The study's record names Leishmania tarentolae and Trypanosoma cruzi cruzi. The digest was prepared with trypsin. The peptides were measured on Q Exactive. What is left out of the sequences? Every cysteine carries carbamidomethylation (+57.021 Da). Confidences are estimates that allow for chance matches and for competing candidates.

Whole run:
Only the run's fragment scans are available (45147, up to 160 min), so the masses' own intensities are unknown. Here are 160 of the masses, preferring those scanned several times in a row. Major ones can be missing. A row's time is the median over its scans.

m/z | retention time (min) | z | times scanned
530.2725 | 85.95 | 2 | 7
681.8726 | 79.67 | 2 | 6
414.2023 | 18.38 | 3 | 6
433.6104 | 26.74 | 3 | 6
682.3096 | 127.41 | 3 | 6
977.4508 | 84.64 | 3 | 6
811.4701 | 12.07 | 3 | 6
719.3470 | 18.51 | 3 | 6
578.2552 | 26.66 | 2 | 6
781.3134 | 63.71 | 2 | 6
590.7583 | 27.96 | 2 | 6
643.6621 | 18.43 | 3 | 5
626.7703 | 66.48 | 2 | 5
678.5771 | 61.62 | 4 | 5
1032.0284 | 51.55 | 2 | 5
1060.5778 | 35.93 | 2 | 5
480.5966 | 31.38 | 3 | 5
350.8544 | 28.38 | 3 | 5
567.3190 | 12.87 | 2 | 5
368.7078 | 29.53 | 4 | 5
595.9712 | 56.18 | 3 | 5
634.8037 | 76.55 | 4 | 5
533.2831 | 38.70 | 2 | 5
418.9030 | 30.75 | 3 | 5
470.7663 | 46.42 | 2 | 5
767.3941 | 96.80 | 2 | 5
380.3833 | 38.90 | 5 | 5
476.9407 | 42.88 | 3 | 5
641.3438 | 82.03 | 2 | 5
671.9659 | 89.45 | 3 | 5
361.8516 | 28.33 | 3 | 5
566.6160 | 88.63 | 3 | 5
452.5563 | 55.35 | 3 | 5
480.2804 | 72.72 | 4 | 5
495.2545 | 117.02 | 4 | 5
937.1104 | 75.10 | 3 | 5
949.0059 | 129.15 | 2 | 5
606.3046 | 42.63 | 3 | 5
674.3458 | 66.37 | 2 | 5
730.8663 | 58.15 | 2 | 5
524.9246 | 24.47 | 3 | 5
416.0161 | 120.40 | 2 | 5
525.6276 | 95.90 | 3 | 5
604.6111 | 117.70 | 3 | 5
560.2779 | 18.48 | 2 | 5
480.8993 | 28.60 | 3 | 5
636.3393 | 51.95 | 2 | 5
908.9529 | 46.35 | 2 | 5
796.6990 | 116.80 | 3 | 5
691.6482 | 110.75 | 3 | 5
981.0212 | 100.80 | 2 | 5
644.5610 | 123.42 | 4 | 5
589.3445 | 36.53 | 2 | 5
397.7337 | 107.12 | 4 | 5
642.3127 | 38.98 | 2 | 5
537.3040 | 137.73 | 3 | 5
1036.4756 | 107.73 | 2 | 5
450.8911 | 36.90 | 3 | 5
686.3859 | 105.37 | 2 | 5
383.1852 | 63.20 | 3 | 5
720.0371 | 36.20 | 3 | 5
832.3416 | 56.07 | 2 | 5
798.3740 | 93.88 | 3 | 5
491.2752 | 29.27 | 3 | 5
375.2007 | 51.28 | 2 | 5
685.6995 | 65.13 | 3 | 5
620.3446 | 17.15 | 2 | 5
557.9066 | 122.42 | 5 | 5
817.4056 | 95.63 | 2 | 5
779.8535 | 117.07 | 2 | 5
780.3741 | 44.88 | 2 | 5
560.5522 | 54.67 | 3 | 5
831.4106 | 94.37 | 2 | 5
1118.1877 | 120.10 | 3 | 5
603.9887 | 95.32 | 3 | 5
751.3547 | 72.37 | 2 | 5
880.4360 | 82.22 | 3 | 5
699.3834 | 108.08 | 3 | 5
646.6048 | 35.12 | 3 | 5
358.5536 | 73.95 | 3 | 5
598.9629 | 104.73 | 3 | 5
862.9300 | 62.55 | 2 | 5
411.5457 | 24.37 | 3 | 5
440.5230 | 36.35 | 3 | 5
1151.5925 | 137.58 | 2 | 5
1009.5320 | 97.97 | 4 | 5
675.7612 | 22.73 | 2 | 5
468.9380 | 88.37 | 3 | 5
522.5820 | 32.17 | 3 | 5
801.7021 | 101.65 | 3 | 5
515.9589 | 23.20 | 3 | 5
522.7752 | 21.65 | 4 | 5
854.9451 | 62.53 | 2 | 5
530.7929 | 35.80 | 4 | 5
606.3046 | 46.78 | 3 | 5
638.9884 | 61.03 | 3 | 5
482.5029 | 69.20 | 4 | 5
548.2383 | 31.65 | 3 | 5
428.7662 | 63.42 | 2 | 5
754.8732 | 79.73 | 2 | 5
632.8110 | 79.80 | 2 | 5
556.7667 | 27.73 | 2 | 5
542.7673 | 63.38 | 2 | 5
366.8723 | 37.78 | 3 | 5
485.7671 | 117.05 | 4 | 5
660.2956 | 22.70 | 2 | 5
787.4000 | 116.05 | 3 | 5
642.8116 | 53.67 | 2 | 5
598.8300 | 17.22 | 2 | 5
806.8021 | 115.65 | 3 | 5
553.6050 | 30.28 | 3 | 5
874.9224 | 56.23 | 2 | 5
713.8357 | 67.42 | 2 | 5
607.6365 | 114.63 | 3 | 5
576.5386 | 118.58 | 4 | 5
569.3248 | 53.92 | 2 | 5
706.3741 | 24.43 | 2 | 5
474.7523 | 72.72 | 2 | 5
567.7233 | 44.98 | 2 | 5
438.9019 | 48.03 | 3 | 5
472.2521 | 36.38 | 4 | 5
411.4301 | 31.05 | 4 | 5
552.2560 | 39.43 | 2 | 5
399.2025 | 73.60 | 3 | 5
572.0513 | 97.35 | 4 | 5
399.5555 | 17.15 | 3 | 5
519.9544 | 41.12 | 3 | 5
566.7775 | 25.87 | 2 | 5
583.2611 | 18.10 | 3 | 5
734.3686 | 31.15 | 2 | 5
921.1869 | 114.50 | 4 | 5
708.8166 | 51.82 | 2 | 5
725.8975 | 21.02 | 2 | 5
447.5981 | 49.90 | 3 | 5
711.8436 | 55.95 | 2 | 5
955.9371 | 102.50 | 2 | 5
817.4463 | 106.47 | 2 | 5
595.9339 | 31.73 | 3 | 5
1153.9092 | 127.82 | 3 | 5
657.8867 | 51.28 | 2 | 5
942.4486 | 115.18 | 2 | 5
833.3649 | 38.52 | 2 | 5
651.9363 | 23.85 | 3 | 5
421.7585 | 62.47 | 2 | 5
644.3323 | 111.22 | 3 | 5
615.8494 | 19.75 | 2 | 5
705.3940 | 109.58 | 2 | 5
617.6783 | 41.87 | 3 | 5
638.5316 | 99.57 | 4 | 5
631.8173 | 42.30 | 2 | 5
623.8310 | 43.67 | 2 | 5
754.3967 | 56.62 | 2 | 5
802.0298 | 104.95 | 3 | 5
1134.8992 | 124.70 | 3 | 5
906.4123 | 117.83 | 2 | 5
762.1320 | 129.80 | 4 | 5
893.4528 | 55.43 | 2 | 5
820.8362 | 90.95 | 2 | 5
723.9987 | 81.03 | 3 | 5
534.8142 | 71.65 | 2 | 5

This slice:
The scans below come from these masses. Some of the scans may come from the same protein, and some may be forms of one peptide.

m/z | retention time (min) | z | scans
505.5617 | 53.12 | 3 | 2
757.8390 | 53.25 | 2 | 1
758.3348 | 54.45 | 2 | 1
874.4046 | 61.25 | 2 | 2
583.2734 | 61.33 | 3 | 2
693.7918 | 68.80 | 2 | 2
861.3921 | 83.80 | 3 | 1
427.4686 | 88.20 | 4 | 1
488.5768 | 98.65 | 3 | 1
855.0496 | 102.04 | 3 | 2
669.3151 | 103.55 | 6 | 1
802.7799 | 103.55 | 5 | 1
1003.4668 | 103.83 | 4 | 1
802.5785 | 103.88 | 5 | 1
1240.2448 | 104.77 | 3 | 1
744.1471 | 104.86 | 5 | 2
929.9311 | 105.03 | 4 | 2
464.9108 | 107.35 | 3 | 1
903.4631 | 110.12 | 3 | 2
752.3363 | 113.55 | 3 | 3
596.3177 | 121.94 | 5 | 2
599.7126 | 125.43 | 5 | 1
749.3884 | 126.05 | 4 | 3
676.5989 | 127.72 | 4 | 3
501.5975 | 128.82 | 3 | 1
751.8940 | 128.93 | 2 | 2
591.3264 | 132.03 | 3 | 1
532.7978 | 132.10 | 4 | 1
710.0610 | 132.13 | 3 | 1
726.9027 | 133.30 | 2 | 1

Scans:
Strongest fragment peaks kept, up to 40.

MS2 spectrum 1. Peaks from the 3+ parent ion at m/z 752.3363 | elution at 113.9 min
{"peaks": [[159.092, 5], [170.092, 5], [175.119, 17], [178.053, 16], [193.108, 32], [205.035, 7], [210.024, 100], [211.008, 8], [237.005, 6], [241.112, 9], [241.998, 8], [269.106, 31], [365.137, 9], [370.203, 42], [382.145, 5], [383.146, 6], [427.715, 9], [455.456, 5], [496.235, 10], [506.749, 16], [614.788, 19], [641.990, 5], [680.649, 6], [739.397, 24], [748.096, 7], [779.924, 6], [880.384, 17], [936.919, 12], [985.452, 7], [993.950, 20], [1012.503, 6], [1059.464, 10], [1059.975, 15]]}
Peak identities:
159.09 → imm(W)
175.12 → y1
241.11 → a2
269.11 → b2
365.14 → b3-H2O
370.20 → y5^2
383.15 → b3
427.72 → y6^2
496.24 → b4
506.75 → y8^2
614.79 → y10^2
739.40 → y5
880.38 → y14^2
936.92 → y15^2
993.95 → y16^2
1012.50 → y8
1059.46 → y17^2
Possible sequences:
#1 HMNLWETDTDASN(deam)NRFFR (0.98)

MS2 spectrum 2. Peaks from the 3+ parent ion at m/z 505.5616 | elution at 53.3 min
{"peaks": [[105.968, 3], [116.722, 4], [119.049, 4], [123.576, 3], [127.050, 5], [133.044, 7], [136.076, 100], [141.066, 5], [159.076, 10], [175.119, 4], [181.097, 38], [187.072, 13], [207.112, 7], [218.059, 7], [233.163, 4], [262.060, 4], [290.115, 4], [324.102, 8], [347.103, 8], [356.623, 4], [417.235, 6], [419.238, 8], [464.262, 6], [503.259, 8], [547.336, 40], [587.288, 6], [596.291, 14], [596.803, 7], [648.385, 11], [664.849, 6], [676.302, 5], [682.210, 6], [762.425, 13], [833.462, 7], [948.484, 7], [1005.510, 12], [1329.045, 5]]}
Peak identities:
133.04 → imm(C(cam))
136.08 → imm(Y)
159.08 → int GE-CO
187.07 → int GE
218.06 → int CG
324.10 → b2
347.10 → int CGE
417.24 → y7^2
503.26 → y9^2
547.34 → y4
587.29 → y11-H2O^2
596.29 → y11^2
648.39 → y5
676.30 → y12^2
682.21 → b6
762.43 → y6
833.46 → y7
948.48 → y8
1005.51 → y9
Possible sequences:
#1 YCGEGDANTPFRK (0.99)

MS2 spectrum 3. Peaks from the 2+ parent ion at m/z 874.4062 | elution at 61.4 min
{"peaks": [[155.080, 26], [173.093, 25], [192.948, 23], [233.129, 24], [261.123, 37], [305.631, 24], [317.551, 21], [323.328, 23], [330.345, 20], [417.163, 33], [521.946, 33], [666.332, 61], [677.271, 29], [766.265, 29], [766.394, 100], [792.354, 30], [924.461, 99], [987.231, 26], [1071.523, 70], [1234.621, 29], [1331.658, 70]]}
Peak identities:
155.08 → b2-H2O
173.09 → b2
233.13 → int PY-CO
261.12 → int PY
417.16 → b4
666.33 → y11^2
677.27 → b6
766.39 → y6
924.46 → y8
1071.52 → y9
1234.62 → y10
1331.66 → y11
Possible sequences:
#1 ATEDPYFGTPQHTQR (0.90)

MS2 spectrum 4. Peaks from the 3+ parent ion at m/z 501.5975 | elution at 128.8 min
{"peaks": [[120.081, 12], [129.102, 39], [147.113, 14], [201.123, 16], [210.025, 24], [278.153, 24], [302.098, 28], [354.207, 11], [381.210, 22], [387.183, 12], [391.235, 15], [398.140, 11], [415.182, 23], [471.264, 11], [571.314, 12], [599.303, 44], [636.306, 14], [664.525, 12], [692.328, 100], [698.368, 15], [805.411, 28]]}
Peak identities:
129.10 → y1-H2O
147.11 → y1
278.15 → y2
302.10 → int GDE
381.21 → b4-H2O
391.24 → y3
415.18 → int LGDE
599.30 → b6
692.33 → y6
698.37 → b7
805.41 → y7
Possible sequences:
#1 SPLTAEVLGDELMK (0.90)

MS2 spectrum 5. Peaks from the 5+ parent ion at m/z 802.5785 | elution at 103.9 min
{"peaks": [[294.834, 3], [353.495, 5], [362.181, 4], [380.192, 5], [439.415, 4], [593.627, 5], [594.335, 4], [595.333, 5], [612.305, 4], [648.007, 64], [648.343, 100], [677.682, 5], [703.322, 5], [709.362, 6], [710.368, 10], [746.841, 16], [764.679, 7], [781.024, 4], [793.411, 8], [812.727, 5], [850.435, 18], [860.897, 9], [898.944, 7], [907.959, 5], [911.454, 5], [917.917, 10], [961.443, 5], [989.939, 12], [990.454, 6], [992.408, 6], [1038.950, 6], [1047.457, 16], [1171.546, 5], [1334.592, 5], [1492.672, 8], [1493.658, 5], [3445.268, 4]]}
Peak identities:
362.18 → b3-H2O
380.19 → b3
594.34 → y4
595.33 → y4 13C
703.32 → y11^2
709.36 → y5
710.37 → y5 13C
746.84 → y12^2
793.41 → b14^2
850.44 → b15^2
860.90 → y14^2
898.94 → b16-NH3^2
911.45 → y7
917.92 → y15^2
961.44 → y16^2
989.94 → y17^2
1038.95 → y18-NH3^2
1047.46 → y18^2
1171.55 → y9
1334.59 → y10
1492.67 → y12
Possible sequences:
#1 ELHQLLGRPHGFEANNTDGSNDISAYEMTTDQRYK selected as M+1 (0.85)

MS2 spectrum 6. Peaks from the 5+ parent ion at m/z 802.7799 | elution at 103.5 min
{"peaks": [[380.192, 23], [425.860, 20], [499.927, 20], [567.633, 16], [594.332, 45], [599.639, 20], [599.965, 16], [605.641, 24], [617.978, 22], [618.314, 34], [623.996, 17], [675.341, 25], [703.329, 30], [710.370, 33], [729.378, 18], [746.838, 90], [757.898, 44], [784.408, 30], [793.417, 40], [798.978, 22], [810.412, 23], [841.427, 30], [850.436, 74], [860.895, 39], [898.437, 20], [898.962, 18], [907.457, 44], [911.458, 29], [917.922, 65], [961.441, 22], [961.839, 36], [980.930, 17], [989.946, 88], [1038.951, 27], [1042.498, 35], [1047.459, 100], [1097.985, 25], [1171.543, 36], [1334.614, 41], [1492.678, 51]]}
Peak identities:
380.19 → b3
594.33 → y4
703.33 → y11^2
746.84 → y12^2
757.90 → b13^2
784.41 → b14-H2O^2
793.42 → b14^2
798.98 → parent-NH3^5
810.41 → y6
841.43 → b15-H2O^2
850.44 → b15^2
860.90 → y14^2
907.46 → b16^2
911.46 → y7
917.92 → y15^2
961.44 → y16^2
980.93 → y17-H2O^2
989.95 → y17^2
1038.95 → y18-NH3^2
1042.50 → y8
1047.46 → y18^2
1097.99 → y19^2
1171.54 → y9
1334.61 → y10
1492.68 → y12
Possible sequences:
#1 ELHQLLGRPHGFEANNTDGSNDISAYEMTTDQRYK selected as M+2 (0.99)

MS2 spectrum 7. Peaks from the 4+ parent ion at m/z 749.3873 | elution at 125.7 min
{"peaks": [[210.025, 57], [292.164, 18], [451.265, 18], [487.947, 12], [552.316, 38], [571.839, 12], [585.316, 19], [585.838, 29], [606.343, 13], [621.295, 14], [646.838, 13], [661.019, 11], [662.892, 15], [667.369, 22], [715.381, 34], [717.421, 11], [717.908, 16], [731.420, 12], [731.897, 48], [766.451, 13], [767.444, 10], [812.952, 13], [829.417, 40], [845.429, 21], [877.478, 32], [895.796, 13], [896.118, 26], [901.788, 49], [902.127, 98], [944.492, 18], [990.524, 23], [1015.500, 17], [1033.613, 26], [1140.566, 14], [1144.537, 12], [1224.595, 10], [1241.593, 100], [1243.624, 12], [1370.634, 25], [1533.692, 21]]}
Peak identities:
292.16 → b2
451.27 → y3
487.95 → b13^3
552.32 → y4
585.32 → b15^3
606.34 → b11^2
621.30 → y9^2
662.89 → b12^2
715.38 → y5
731.42 → b13^2
812.95 → b14^2
829.42 → y6
877.48 → b15^2
901.79 → y22^3
902.13 → y22^3 13C
944.49 → y23^3
990.52 → b17^2
1015.50 → y7
1140.57 → b19^2
1144.54 → y8
1241.59 → y9
1370.63 → y10
1533.69 → y11
Possible sequences:
#1 YKGIPRPAITNLHYEPEWNYTLYR (0.99)

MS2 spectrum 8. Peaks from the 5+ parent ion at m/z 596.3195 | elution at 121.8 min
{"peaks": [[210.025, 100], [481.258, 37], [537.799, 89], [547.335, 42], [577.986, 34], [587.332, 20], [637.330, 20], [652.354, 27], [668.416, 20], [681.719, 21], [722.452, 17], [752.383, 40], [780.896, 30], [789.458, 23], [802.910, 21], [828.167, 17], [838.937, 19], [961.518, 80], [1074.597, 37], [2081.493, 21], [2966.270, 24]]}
Peak identities:
481.26 → y8^2
537.80 → y9^2
547.34 → y4
587.33 → y10^2
752.38 → b8
789.46 → y6
802.91 → b16^2
961.52 → y8
1074.60 → y9
Possible sequences:
#1 AGTHGSQLSNPRSPLTAEVLGDELMKIR (0.90)

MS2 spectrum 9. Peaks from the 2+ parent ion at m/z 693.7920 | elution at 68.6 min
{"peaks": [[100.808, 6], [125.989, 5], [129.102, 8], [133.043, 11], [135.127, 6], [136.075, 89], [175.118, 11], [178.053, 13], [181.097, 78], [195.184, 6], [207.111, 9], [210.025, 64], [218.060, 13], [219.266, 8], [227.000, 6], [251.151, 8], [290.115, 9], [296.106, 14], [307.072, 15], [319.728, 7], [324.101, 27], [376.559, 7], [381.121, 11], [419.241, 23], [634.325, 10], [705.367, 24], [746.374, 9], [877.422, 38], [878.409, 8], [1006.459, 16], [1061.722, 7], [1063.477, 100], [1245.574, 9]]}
Compared with scan 2, this peptide measures about 128.09 Da lighter. Shared peaks include that scan's b2. Shifted by that mass: scan 2's y4 to 419.24 (y3 here), y6 to 634.33 (y5 here), y7 to 705.37 (y6 here), y9 to 877.42 (y8 here).
Peak identities:
133.04 → imm(C(cam))
136.08 → imm(Y)
175.12 → y1
218.06 → int CG
296.11 → a2
324.10 → b2
381.12 → b3
419.24 → y3
634.33 → y5
705.37 → y6
877.42 → y8
1006.46 → y9
1063.48 → y10
Possible sequences:
#1 YCGEGDANTPFR (0.99)

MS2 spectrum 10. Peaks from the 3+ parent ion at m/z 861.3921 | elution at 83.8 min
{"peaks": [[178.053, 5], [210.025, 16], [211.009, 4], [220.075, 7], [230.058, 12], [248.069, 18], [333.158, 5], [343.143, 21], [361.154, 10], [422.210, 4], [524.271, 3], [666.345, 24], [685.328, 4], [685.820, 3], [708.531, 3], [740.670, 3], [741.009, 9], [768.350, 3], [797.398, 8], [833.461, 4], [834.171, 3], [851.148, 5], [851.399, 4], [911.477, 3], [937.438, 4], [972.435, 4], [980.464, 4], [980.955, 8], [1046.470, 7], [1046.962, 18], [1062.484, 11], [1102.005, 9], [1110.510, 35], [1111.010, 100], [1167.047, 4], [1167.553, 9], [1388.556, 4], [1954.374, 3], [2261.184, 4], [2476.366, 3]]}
Peak identities:
220.08 → a2
230.06 → b2-H2O
248.07 → b2
333.16 → a3
343.14 → b3-H2O
361.15 → b3
740.67 → y19^3
741.01 → y19^3 13C
833.46 → y7
1102.01 → y19-NH3^2
1110.51 → y19^2
1111.01 → y19^2 13C
1167.05 → y20^2
1167.55 → y20^2 13C
Possible sequences:
#1 CSLPYSTTRYCGEGDANTPFRK selected as M+2 (0.55)
#2 CSLPYSTTRYCGEGDAN(deam)TPFRK selected as M+1 (0.05)

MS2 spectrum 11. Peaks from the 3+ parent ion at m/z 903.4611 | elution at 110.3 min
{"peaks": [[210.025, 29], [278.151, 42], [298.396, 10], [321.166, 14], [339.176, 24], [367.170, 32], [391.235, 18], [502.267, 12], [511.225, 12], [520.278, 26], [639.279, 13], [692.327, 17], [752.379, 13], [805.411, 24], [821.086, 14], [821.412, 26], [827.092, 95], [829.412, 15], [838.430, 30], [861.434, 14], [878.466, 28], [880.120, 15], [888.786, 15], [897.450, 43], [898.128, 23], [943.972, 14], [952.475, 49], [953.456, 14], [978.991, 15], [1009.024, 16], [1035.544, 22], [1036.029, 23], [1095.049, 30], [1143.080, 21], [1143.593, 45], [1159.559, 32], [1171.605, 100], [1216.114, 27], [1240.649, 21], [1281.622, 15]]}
Relative to scan 8, this peptide measures about 269.20 Da lighter. Shared peaks include scan 8's b8. Moved by the same mass: scan 8's y8 to 692.33 (y6 here), y9 to 805.41 (y7 here).
Peak identities:
278.15 → y2
339.18 → a4
367.17 → b4
391.24 → y3
502.27 → y4-H2O
511.23 → b6
520.28 → y4
639.28 → b7
692.33 → y6
752.38 → b8
805.41 → y7
827.09 → y23^3
829.41 → b17-H2O^2
838.43 → b17^2
878.47 → y16^2
897.45 → parent-H2O^3
943.97 → b19-NH3^2
952.48 → b19^2
953.46 → b10
978.99 → y18^2
1009.02 → b20^2
1035.54 → y19^2
1095.05 → b22^2
1143.08 → y21^2
1159.56 → b23^2
1171.61 → y22^2
1216.11 → b24^2
1281.62 → b25^2
Possible sequences:
#1 AGTHGSQLSNPRSPLTAEVLGDELMK (0.99)

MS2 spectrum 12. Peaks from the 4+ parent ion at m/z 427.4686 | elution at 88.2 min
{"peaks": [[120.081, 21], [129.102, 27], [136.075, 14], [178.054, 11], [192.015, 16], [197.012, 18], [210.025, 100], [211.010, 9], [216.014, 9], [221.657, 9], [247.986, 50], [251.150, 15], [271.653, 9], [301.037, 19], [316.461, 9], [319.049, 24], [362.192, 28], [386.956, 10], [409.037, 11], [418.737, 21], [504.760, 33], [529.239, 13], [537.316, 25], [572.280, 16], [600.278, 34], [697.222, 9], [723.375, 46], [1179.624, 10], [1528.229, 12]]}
Peak identities:
120.08 → imm(F)
136.08 → imm(Y)
251.15 → b2
362.19 → y6^2
418.74 → y7^2
504.76 → y9^2
529.24 → b4
537.32 → y4
572.28 → a5
600.28 → b5
723.38 → y6
Possible sequences:
#1 LHYDAVGDIGEFKSR (0.99)

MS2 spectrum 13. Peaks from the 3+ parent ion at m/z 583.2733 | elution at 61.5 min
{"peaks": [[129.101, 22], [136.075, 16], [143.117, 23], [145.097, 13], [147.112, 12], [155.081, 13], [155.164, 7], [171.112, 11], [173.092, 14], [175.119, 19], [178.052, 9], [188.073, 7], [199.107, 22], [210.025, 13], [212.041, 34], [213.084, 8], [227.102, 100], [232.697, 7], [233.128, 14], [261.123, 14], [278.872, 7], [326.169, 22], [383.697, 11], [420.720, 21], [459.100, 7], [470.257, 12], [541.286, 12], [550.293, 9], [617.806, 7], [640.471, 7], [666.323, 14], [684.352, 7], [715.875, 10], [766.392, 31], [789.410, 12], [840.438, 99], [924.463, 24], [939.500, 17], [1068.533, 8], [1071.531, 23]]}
The same neutral mass as scan 3, at another charge and at about the same time. Recurring here: scan 3's b2, y6, y8, y9 and y11^2.
Peak identities:
136.08 → imm(Y)
145.10 → a2
155.08 → b2-H2O
173.09 → b2
175.12 → y1
326.17 → y5-H2O^2
383.70 → y6^2
541.29 → y4
617.81 → y10^2
666.32 → y11^2
766.39 → y6
924.46 → y8
1071.53 → y9
Possible sequences:
#1 ATEDPYFGTPQHTQR (0.99)

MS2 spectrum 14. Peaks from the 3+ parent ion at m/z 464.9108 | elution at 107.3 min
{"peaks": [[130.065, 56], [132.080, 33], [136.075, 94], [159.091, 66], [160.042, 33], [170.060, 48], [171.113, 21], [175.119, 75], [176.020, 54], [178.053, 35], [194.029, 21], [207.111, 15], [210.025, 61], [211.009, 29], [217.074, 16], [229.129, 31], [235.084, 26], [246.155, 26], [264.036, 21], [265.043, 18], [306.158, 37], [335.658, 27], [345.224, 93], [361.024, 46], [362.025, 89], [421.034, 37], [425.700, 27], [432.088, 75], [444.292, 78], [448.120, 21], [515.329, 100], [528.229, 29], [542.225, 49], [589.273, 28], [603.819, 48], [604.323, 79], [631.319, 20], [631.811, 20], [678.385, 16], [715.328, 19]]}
Peak identities:
136.08 → imm(Y)
159.09 → imm(W)
175.12 → y1
229.13 → y2-NH3
246.16 → y2
345.22 → y3
444.29 → y4
515.33 → y5
603.82 → y10^2
678.39 → y6
715.33 → b5
Possible sequences:
#1 WGREWYAVVAR (0.99)

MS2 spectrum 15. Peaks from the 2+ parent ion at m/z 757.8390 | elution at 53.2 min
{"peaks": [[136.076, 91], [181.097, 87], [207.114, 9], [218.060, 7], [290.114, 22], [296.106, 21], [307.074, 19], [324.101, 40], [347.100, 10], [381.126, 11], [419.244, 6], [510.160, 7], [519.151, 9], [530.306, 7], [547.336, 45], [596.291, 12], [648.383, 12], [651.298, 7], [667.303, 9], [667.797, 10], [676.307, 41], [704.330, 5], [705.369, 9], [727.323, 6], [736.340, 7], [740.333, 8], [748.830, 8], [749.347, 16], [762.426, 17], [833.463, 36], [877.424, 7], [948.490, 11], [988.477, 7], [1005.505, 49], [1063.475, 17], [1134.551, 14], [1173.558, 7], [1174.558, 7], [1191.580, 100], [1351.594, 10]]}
The same neutral mass as scan 2, at another charge and at about the same time. Recurring here: scan 2's y4, y5, y6, y7, y8, y9, y11^2 and y12^2.
Peak identities:
136.08 → imm(Y)
218.06 → int CG
296.11 → a2
324.10 → b2
347.10 → int CGE
381.13 → b3
510.16 → b4
530.31 → y4-NH3
547.34 → y4
596.29 → y11^2
648.38 → y5
667.30 → y12-H2O^2
667.80 → y12-NH3^2
676.31 → y12^2
748.83 → parent-H2O^2
762.43 → y6
833.46 → y7
948.49 → y8
988.48 → y9-NH3
1005.51 → y9
1134.55 → y10
1173.56 → y11-H2O
1174.56 → y11-NH3
1191.58 → y11
1351.59 → y12
Possible sequences:
#1 YCGEGDANTPFRK (0.99)

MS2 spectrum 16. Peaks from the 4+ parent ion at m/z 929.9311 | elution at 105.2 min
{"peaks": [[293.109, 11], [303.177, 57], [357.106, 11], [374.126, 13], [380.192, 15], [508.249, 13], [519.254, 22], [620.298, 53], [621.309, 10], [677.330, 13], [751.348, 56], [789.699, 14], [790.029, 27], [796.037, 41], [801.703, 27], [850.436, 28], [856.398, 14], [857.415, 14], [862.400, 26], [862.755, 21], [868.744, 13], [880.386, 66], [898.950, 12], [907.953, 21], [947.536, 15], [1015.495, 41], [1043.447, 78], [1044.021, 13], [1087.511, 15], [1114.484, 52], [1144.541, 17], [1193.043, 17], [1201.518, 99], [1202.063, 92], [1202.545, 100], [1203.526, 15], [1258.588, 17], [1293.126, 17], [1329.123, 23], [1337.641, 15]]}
Peak identities:
303.18 → y2
380.19 → b3
508.25 → b4
519.25 → y4
620.30 → y5
677.33 → b18^3
751.35 → y6
801.70 → b22^3
850.44 → b15^2
880.39 → y7
898.95 → b16-NH3^2
947.54 → b8
1015.50 → b18^2
1043.45 → y8
1044.02 → b19^2
1087.51 → b20^2
1114.48 → y9
1144.54 → b21^2
1193.04 → b22-H2O^2
1201.52 → y10
1202.06 → b22^2
1258.59 → b23^2
1293.13 → b24-H2O^2
1329.12 → b25-NH3^2
1337.64 → b25^2
Possible sequences:
#1 ELHQLLGRPHGFEANNTDGSNDISAYEMTTDQR (0.99)

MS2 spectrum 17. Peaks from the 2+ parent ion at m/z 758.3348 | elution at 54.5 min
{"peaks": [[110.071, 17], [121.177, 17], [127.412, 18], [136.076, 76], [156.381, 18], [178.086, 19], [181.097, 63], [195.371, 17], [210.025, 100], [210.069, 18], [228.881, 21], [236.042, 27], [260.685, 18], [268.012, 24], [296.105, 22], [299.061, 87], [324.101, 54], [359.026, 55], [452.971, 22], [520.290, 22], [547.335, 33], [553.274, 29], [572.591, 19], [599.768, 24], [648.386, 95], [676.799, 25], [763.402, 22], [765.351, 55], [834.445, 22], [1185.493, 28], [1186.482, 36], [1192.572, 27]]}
Relative to scan 15, this peptide measures about 0.99 Da heavier. The peaks in common include scan 15's b2, y4 and y5. Shifted by that mass, divided by the ion's charge: that scan's y6 to 763.40, y7 to 834.45, y12^2 to 676.80.
Peak identities:
136.08 → imm(Y)
296.11 → a2
324.10 → b2
547.34 → y4
648.39 → y5
676.80 → y12^2
763.40 → y6
834.45 → y7
Possible sequences:
#1 YCGEGDAN(deam)TPFRK (0.90)

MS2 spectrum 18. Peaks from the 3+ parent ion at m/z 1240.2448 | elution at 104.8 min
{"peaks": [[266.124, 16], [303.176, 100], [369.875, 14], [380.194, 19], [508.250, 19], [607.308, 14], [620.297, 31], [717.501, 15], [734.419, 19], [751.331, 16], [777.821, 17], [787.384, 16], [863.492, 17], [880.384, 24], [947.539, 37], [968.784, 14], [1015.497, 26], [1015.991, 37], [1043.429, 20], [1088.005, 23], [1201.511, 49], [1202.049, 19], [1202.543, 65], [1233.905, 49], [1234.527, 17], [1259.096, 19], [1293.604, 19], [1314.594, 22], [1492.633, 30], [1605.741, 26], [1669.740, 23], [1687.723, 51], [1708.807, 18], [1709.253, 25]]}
Peak identities:
266.12 → int HQ
303.18 → y2
380.19 → b3
508.25 → b4
620.30 → y5
734.42 → b6
751.33 → y6
880.38 → y7
947.54 → b8
1015.99 → b18^2
1043.43 → y8
1088.01 → b20^2
1201.51 → y10
1202.54 → b22^2
1233.91 → parent-H2O^3
1259.10 → b23^2
1293.60 → b24-H2O^2
1314.59 → y11
1492.63 → y27^2
1605.74 → y29^2
1669.74 → y30^2
1687.72 → y15
Possible sequences:
#1 ELHQLLGRPHGFEAN(deam)NTDGSNDISAYEMTTDQR selected as M+1 (0.45)
#2 ELHQLLGRPHGFEANN(deam)TDGSNDISAYEMTTDQR selected as M+1 (0.40)

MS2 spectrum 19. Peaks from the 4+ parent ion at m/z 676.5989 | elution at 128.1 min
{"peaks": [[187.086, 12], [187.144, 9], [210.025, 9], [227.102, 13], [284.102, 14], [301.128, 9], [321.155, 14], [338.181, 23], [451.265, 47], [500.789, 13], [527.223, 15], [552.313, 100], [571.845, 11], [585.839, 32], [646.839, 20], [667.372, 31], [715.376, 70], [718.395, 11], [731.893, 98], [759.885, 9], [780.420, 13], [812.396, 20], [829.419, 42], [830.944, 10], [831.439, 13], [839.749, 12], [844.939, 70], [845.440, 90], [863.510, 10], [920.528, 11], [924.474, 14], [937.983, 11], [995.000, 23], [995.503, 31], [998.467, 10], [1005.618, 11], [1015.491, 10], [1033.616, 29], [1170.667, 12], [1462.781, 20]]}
Against scan 7, this peptide measures about 291.15 Da lighter. Shared peaks include that scan's y3, y4, y5, y6 and y7. Moved by the same mass, divided by the ion's charge: that scan's b13^2 to 585.84 (b11^2 here), b14^2 to 667.37 (b12^2 here), b15^2 to 731.89 (b13^2 here), b17^2 to 844.94 (b15^2 here), b19^2 to 995.00 (b17^2 here).
Peak identities:
227.10 → int EP
301.13 → int HY
321.16 → y2-NH3
338.18 → y2
451.27 → y3
527.22 → int HYEP
552.31 → y4
585.84 → b11^2
667.37 → b12^2
715.38 → y5
731.89 → b13^2
780.42 → b14^2
812.40 → y6-NH3
829.42 → y6
844.94 → b15^2
845.44 → b15^2 13C
920.53 → b9
937.98 → b16^2
995.00 → b17^2
995.50 → b17^2 13C
998.47 → y7-NH3
1005.62 → a10
1015.49 → y7
1033.62 → b10
1170.67 → b11
1462.78 → b13
Possible sequences:
#1 GIPRPAITNLHYEPEWNYTLYR (0.99)

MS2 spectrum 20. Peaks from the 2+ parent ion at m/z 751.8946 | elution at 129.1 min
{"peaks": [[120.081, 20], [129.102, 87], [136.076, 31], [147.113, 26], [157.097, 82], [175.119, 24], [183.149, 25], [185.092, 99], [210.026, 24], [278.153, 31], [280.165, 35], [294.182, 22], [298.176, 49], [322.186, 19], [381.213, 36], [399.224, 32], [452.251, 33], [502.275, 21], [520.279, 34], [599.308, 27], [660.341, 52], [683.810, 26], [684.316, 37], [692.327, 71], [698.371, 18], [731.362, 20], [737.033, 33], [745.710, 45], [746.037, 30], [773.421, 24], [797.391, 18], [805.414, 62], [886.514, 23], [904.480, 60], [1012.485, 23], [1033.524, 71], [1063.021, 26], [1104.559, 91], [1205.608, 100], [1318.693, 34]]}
The same neutral mass as scan 4, at another charge and at about the same time. Recurring here: that scan's b6, b7, y1, y2, y6 and y7.
Peak identities:
129.10 → y1-H2O
147.11 → y1
157.10 → a2
185.09 → b2
278.15 → y2
280.17 → b3-H2O
298.18 → b3
381.21 → b4-H2O
399.22 → b4
452.25 → b5-H2O
520.28 → y4
599.31 → b6
692.33 → y6
698.37 → b7
805.41 → y7
904.48 → y8
1033.52 → y9
1104.56 → y10
1205.61 → y11
1318.69 → y12
Possible sequences:
#1 SPLTAEVLGDELMK (0.99)

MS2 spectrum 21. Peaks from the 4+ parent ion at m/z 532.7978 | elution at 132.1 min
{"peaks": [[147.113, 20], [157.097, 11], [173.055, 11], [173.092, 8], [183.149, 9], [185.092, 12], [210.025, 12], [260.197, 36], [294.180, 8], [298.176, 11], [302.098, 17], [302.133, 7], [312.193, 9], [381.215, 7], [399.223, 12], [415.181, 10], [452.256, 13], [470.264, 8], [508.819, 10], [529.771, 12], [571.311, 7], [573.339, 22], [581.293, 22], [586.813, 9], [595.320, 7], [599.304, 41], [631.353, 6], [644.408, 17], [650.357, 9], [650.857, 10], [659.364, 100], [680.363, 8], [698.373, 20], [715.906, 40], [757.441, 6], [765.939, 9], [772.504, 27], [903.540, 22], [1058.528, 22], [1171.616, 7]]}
Against scan 20, the neutral mass is about 625.39 Da heavier. Shared peaks include scan 20's b2, b3, b4, b6, b7 and y1. Moved by the same mass: scan 20's y2 to 903.54 (y7 here).
Peak identities:
147.11 → y1
157.10 → a2
173.06 → int GD
173.09 → int TA
185.09 → b2
260.20 → y2
294.18 → int PLT-H2O
298.18 → b3
302.10 → int GDE
302.13 → int TAE
312.19 → int PLT
381.22 → b4-H2O
399.22 → b4
415.18 → int LGDE
470.26 → b5
508.82 → y8^2
571.31 → a6
573.34 → y9^2
581.29 → b6-H2O
599.30 → b6
644.41 → y5
650.36 → y11-H2O^2
650.86 → y11-NH3^2
659.36 → y11^2
680.36 → b7-H2O
698.37 → b7
715.91 → y12^2
772.50 → y6
903.54 → y7
Possible sequences:
#1 SPLTAEVLGDELMKIRDIK (0.98)

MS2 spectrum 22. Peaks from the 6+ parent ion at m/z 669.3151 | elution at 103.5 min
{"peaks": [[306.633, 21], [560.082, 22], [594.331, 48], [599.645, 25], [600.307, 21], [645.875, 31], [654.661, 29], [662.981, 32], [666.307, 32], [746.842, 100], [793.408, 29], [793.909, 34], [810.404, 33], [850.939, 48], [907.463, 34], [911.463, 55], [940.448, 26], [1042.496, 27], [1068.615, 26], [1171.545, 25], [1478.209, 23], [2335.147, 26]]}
Peak identities:
594.33 → y4
746.84 → y12^2
793.41 → b14^2
793.91 → b14^2 13C
810.40 → y6
907.46 → b16^2
911.46 → y7
1042.50 → y8
1171.55 → y9
Possible sequences:
#1 ELHQLLGRPHGFEANNTDGSN(deam)DISAYEMTTDQRYK selected as M+2 (0.20)
#2 ELHQLLGRPHGFEAN(deam)NTDGSNDISAYEMTTDQRYK selected as M+2 (0.20)
#3 ELHQLLGRPHGFEANNTDGSNDISAYEMTTDQRYK selected as M+3 (0.10)
#4 ELHQ(deam)LLGRPHGFEANNTDGSNDISAYEMTTDQRYK selected as M+2 (0.05)

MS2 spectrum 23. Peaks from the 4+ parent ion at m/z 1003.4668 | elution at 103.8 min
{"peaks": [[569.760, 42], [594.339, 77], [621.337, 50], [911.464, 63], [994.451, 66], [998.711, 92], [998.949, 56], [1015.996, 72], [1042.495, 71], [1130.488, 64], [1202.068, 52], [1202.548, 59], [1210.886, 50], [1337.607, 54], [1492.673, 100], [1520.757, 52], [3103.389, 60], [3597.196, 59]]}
Peak identities:
594.34 → y4
621.34 → b5
911.46 → y7
998.71 → parent-NH3^4
1016.00 → b18^2
1042.50 → y8
1202.55 → b22^2
1492.67 → y12
Possible sequences:
#1 ELHQLLGRPHGFEANN(deam)TDGSNDISAYEMTTDQRYK selected as M+2 (0.25)
#2 ELHQLLGRPHGFEAN(deam)NTDGSNDISAYEMTTDQRYK selected as M+2 (0.25)

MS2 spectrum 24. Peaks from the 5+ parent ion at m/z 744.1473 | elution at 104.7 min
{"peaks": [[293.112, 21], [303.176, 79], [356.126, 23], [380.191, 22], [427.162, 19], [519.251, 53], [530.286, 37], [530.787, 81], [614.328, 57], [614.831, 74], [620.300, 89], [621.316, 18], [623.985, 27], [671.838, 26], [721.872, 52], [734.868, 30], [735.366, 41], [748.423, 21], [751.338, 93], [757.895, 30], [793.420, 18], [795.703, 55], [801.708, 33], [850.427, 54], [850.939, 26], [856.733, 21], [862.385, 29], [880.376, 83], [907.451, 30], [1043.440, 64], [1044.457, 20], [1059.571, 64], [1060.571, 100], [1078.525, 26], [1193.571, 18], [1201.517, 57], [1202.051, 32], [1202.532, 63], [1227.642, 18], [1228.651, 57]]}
The same neutral mass as scan 16, at another charge. Shared peaks include scan 16's b22^3, y2, y4, y5, y6, y7, y8 and y10.
Peak identities:
293.11 → int YE
303.18 → y2
380.19 → b3
519.25 → y4
620.30 → y5
751.34 → y6
757.90 → b13^2
793.42 → b14^2
801.71 → b22^3
850.43 → b15^2
880.38 → y7
907.45 → b16^2
1043.44 → y8
1078.53 → b20-H2O^2
1201.52 → y10
1202.05 → b22^2
Possible sequences:
#1 ELHQLLGRPHGFEANNTDGSNDISAYEMTTDQR (0.90)

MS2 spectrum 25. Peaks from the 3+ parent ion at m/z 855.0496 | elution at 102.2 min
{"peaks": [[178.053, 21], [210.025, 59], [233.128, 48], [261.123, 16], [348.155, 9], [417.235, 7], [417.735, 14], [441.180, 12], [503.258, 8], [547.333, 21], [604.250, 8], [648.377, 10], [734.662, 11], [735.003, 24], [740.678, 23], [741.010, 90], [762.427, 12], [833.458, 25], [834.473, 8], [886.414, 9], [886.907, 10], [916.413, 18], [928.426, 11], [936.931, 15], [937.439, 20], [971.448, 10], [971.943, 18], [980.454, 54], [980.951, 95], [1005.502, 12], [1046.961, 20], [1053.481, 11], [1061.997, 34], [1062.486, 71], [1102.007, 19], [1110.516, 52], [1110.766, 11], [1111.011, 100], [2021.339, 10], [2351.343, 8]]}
Peak identities: nothing assigned
Possible sequences: no peptide assigned

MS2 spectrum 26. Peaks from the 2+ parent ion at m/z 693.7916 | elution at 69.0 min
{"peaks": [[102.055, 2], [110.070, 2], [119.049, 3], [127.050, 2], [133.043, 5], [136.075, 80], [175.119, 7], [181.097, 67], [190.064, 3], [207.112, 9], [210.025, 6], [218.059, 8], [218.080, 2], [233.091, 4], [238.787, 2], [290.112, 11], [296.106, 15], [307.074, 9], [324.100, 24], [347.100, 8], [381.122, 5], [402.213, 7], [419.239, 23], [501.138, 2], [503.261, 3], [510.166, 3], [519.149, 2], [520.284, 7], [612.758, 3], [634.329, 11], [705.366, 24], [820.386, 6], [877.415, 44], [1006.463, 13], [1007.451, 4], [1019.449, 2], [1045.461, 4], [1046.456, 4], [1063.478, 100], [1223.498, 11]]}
Same precursor as scan 9 and at about the same time. The peaks in common include scan 9's b3, y1, y3, y5, y6, y8, y9 and y10.
Peak identities:
102.06 → imm(E)
133.04 → imm(C(cam))
136.08 → imm(Y)
175.12 → y1
190.06 → int CG-CO
218.06 → int CG
296.11 → a2
324.10 → b2
347.10 → int CGE
381.12 → b3
402.21 → y3-NH3
419.24 → y3
503.26 → y4-NH3
510.17 → b4
520.28 → y4
634.33 → y5
705.37 → y6
820.39 → y7
877.42 → y8
1006.46 → y9
1045.46 → y10-H2O
1046.46 → y10-NH3
1063.48 → y10
1223.50 → y11
Possible sequences:
#1 YCGEGDANTPFR (0.99)

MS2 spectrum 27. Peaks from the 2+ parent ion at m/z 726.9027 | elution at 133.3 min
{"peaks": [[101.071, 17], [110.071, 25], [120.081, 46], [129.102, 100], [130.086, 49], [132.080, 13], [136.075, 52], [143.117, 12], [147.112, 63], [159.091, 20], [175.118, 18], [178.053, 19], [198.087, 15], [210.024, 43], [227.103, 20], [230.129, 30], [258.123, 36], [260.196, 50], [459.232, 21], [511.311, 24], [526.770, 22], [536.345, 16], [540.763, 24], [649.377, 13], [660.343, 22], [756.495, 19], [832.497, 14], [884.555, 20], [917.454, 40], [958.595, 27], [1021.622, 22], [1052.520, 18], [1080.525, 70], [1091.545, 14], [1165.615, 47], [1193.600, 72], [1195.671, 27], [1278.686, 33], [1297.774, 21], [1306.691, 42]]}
Peak identities:
101.07 → imm(Q)
120.08 → imm(F)
129.10 → y1-H2O
130.09 → y1-NH3
136.08 → imm(Y)
147.11 → y1
159.09 → imm(W)
230.13 → a2
258.12 → b2
260.20 → y2
459.23 → b7^2
536.35 → y4
540.76 → b8^2
917.45 → b7
1080.53 → b8
1165.62 → a9
1193.60 → b9
1195.67 → y9
1306.69 → b10
Possible sequences:
#1 AWFDRLQYLIK (0.75)

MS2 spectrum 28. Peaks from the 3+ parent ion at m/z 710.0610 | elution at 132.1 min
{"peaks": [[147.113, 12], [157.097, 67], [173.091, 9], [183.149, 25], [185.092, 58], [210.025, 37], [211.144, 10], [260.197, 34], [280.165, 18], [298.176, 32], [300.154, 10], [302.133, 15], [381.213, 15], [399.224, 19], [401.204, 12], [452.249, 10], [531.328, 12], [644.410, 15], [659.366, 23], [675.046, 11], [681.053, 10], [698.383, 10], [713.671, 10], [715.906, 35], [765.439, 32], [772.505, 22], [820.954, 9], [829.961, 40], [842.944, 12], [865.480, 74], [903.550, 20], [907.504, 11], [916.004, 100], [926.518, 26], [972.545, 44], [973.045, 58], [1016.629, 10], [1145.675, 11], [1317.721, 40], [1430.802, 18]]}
Same neutral mass as scan 21, in a different charge state and at about the same time. The peaks in common include scan 21's b4, y1, y2, y5, y6, y7, y11^2 and y12^2.
Peak identities:
147.11 → y1
157.10 → a2
173.09 → int TA
183.15 → int PL-CO
185.09 → b2
211.14 → int PL
260.20 → y2
280.17 → b3-H2O
298.18 → b3
300.15 → int AEV
302.13 → int TAE
381.21 → b4-H2O
399.22 → b4
401.20 → int TAEV
452.25 → b5-H2O
531.33 → y4
644.41 → y5
659.37 → y11^2
681.05 → y18^3
715.91 → y12^2
765.44 → y13^2
772.51 → y6
820.95 → y14-H2O^2
829.96 → y14^2
865.48 → y15^2
903.55 → y7
916.00 → y16^2
972.55 → y17^2
973.05 → y17^2 13C
1016.63 → y8
1145.68 → y9
1317.72 → y11
1430.80 → y12
Possible sequences:
#1 SPLTAEVLGDELMKIRDIK (0.99)

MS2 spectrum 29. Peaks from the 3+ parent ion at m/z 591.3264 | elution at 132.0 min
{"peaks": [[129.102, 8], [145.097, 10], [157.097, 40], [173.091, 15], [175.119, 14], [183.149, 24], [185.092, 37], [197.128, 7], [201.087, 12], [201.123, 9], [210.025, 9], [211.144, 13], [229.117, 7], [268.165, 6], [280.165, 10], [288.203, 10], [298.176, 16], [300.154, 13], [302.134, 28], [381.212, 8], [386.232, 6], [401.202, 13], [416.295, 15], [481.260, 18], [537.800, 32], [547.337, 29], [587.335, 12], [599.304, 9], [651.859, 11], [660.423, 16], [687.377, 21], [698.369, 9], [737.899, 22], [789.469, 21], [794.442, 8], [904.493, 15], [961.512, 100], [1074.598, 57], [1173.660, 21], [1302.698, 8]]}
Relative to scan 20, the neutral mass is about 269.18 Da heavier. Shared peaks include scan 20's b2, b3, b6 and b7. Shifted by that mass: scan 20's y1 to 416.30 (y3 here), y2 to 547.34 (y4 here), y4 to 789.47 (y6 here), y6 to 961.51 (y8 here), y7 to 1074.60 (y9 here).
Peak identities:
145.10 → int TA-CO
157.10 → a2
173.09 → int TA
175.12 → y1
183.15 → int PL-CO
185.09 → b2
201.09 → int AE
201.12 → int EV-CO
211.14 → int PL
229.12 → int EV
280.17 → b3-H2O
288.20 → y2
298.18 → b3
300.15 → int AEV
302.13 → int TAE
381.21 → b4-H2O
386.23 → y6-H2O^2
401.20 → int TAEV
416.30 → y3
481.26 → y8^2
537.80 → y9^2
547.34 → y4
587.34 → y10^2
599.30 → b6
651.86 → y11^2
660.42 → y5
687.38 → y12^2
698.37 → b7
737.90 → y13^2
789.47 → y6
794.44 → y14^2
904.49 → y7
961.51 → y8
1074.60 → y9
1173.66 → y10
1302.70 → y11
Possible sequences:
#1 SPLTAEVLGDELMKIR (0.99)

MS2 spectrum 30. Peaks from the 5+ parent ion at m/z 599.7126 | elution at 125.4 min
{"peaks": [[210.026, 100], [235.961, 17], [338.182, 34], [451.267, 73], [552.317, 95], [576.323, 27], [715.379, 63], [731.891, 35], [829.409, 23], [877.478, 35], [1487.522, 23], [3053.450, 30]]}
The same neutral mass as scan 7, in a different charge state and at about the same time. Shared peaks include that scan's b15^2, y3, y4, y5 and y6.
Peak identities:
338.18 → y2
451.27 → y3
552.32 → y4
715.38 → y5
829.41 → y6
877.48 → b15^2
Possible sequences:
#1 YKGIPRPAITNLHYEPEWNYTLYR (0.90)

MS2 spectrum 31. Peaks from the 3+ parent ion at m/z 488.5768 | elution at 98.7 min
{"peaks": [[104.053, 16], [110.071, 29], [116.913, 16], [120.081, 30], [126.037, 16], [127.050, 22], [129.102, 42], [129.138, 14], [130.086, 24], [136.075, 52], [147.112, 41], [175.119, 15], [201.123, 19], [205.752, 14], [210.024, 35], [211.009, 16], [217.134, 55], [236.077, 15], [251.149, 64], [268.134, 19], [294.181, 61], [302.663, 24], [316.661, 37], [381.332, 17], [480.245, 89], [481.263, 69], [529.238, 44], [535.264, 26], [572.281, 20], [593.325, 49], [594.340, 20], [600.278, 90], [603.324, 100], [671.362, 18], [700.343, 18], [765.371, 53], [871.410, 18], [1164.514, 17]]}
Against scan 12, this peptide measures about 243.14 Da lighter. Shared peaks include that scan's b2, b4 and b5. Moved by the same mass: scan 12's y4 to 294.18 (y2 here), y6 to 480.25 (y4 here).
Peak identities:
110.07 → imm(H)
120.08 → imm(F)
129.10 → y1-H2O
130.09 → y1-NH3
136.08 → imm(Y)
147.11 → y1
251.15 → b2
294.18 → y2
480.25 → y4
529.24 → b4
572.28 → a5
593.33 → y5
600.28 → b5
765.37 → y7
Possible sequences:
#1 LHYDAVGDIGEFK (0.99)

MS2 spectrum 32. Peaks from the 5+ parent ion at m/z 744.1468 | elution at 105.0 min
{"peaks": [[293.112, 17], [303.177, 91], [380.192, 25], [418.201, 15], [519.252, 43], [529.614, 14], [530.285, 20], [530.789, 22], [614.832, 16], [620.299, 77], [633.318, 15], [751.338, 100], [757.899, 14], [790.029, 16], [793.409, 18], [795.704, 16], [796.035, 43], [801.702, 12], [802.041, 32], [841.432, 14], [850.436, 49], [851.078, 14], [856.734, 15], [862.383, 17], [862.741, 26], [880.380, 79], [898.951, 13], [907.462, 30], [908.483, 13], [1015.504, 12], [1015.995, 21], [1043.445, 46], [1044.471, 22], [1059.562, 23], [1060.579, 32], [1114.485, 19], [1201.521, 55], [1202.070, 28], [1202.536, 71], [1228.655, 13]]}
Same neutral mass as scan 16, at another charge and at about the same time. The peaks in common include scan 16's y2, y4, y5, y6, y7, y8, y9 and y10.
Peak identities:
293.11 → int YE
303.18 → y2
380.19 → b3
418.20 → y3
519.25 → y4
620.30 → y5
751.34 → y6
757.90 → b13^2
793.41 → b14^2
801.70 → b22^3
802.04 → b22^3 13C
841.43 → b15-H2O^2
850.44 → b15^2
862.38 → y7-H2O
880.38 → y7
898.95 → b16-NH3^2
907.46 → b16^2
1015.50 → b18^2
1043.45 → y8
1114.49 → y9
1201.52 → y10
1202.07 → b22^2
Possible sequences:
#1 ELHQLLGRPHGFEANNTDGSNDISAYEMTTDQR (0.99)

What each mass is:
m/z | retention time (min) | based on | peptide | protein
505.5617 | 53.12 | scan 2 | YCGEGDANTPFRK | Uncharacterized protein (A0A7J6YAK2)
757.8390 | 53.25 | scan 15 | YCGEGDANTPFRK | Uncharacterized protein (A0A7J6YAK2)
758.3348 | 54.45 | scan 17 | YCGEGDAN(deam)TPFRK | Uncharacterized protein (A0A7J6YAK2)
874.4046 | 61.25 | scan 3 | ATEDPYFGTPQHTQR | Uncharacterized protein (A0A7J6YAK2)
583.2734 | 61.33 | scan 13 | ATEDPYFGTPQHTQR | Uncharacterized protein (A0A7J6YAK2)
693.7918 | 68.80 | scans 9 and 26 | YCGEGDANTPFR | Uncharacterized protein (A0A7J6YAK2)
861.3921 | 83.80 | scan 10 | CSLPYSTTRYCGEGDANTPFRK selected as M+2 (uncertain) | Uncharacterized protein (A0A7J6YAK2), if the peptide is right
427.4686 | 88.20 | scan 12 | LHYDAVGDIGEFKSR | Uncharacterized protein (A0A7J6YAK2)
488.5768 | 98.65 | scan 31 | LHYDAVGDIGEFK | Uncharacterized protein (A0A7J6YAK2)
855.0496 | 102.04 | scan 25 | unknown | -
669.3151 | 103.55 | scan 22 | ELHQLLGRPHGFEANNTDGSN(deam)DISAYEMTTDQRYK selected as M+2 (only a guess) | Uncharacterized protein (A0A7J6YAK2), if the peptide is right
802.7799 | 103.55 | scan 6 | ELHQLLGRPHGFEANNTDGSNDISAYEMTTDQRYK selected as M+2 | Uncharacterized protein (A0A7J6YAK2)
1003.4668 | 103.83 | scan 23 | ELHQLLGRPHGFEANN(deam)TDGSNDISAYEMTTDQRYK selected as M+2 (only a guess) | Uncharacterized protein (A0A7J6YAK2), if the peptide is right
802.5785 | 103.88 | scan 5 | ELHQLLGRPHGFEANNTDGSNDISAYEMTTDQRYK selected as M+1 | Uncharacterized protein (A0A7J6YAK2)
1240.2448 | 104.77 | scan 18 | ELHQLLGRPHGFEAN(deam)NTDGSNDISAYEMTTDQR selected as M+1 (uncertain) | Uncharacterized protein (A0A7J6YAK2)
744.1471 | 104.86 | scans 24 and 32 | ELHQLLGRPHGFEANNTDGSNDISAYEMTTDQR | Uncharacterized protein (A0A7J6YAK2)
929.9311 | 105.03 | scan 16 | ELHQLLGRPHGFEANNTDGSNDISAYEMTTDQR | Uncharacterized protein (A0A7J6YAK2)
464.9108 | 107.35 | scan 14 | WGREWYAVVAR | Uncharacterized protein (A0A7J6YAK2)
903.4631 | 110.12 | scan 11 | AGTHGSQLSNPRSPLTAEVLGDELMK | Uncharacterized protein (A0A7J6YAK2)
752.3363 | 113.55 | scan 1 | HMNLWETDTDASN(deam)NRFFR | Uncharacterized protein (A0A7J6YAK2)
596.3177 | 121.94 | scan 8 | AGTHGSQLSNPRSPLTAEVLGDELMKIR | Uncharacterized protein (A0A7J6YAK2)
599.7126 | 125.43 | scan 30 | YKGIPRPAITNLHYEPEWNYTLYR | Uncharacterized protein (A0A7J6YAK2)
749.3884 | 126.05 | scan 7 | YKGIPRPAITNLHYEPEWNYTLYR | Uncharacterized protein (A0A7J6YAK2)
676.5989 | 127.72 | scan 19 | GIPRPAITNLHYEPEWNYTLYR | Uncharacterized protein (A0A7J6YAK2)
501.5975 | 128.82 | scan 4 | SPLTAEVLGDELMK | Uncharacterized protein (A0A7J6YAK2)
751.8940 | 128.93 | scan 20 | SPLTAEVLGDELMK | Uncharacterized protein (A0A7J6YAK2)
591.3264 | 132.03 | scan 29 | SPLTAEVLGDELMKIR | Uncharacterized protein (A0A7J6YAK2)
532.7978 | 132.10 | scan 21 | SPLTAEVLGDELMKIRDIK | Uncharacterized protein (A0A7J6YAK2)
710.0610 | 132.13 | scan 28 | SPLTAEVLGDELMKIRDIK | Uncharacterized protein (A0A7J6YAK2)
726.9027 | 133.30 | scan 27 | AWFDRLQYLIK (uncertain) | Uncharacterized protein (A0A7J6YAK2), if the peptide is right

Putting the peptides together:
- Scans 1, 2, 3, 4, 5, 6, 7, 8, 9, 11, 12, 13, 14, 15, 16, 17, 18, 19, 20, 21, 24, 26, 28, 29, 30, 31 and 32: 16 peptides of Uncharacterized protein (ECC02_003325, A0A7J6YAK2, Trypanosoma cruzi). These scans cover residues 138-155, 163-250, 268-282, 352-364, 375-385 and 394-408 of its 1827 residues. Scans 10, 22, 23 and 27 may belong here too.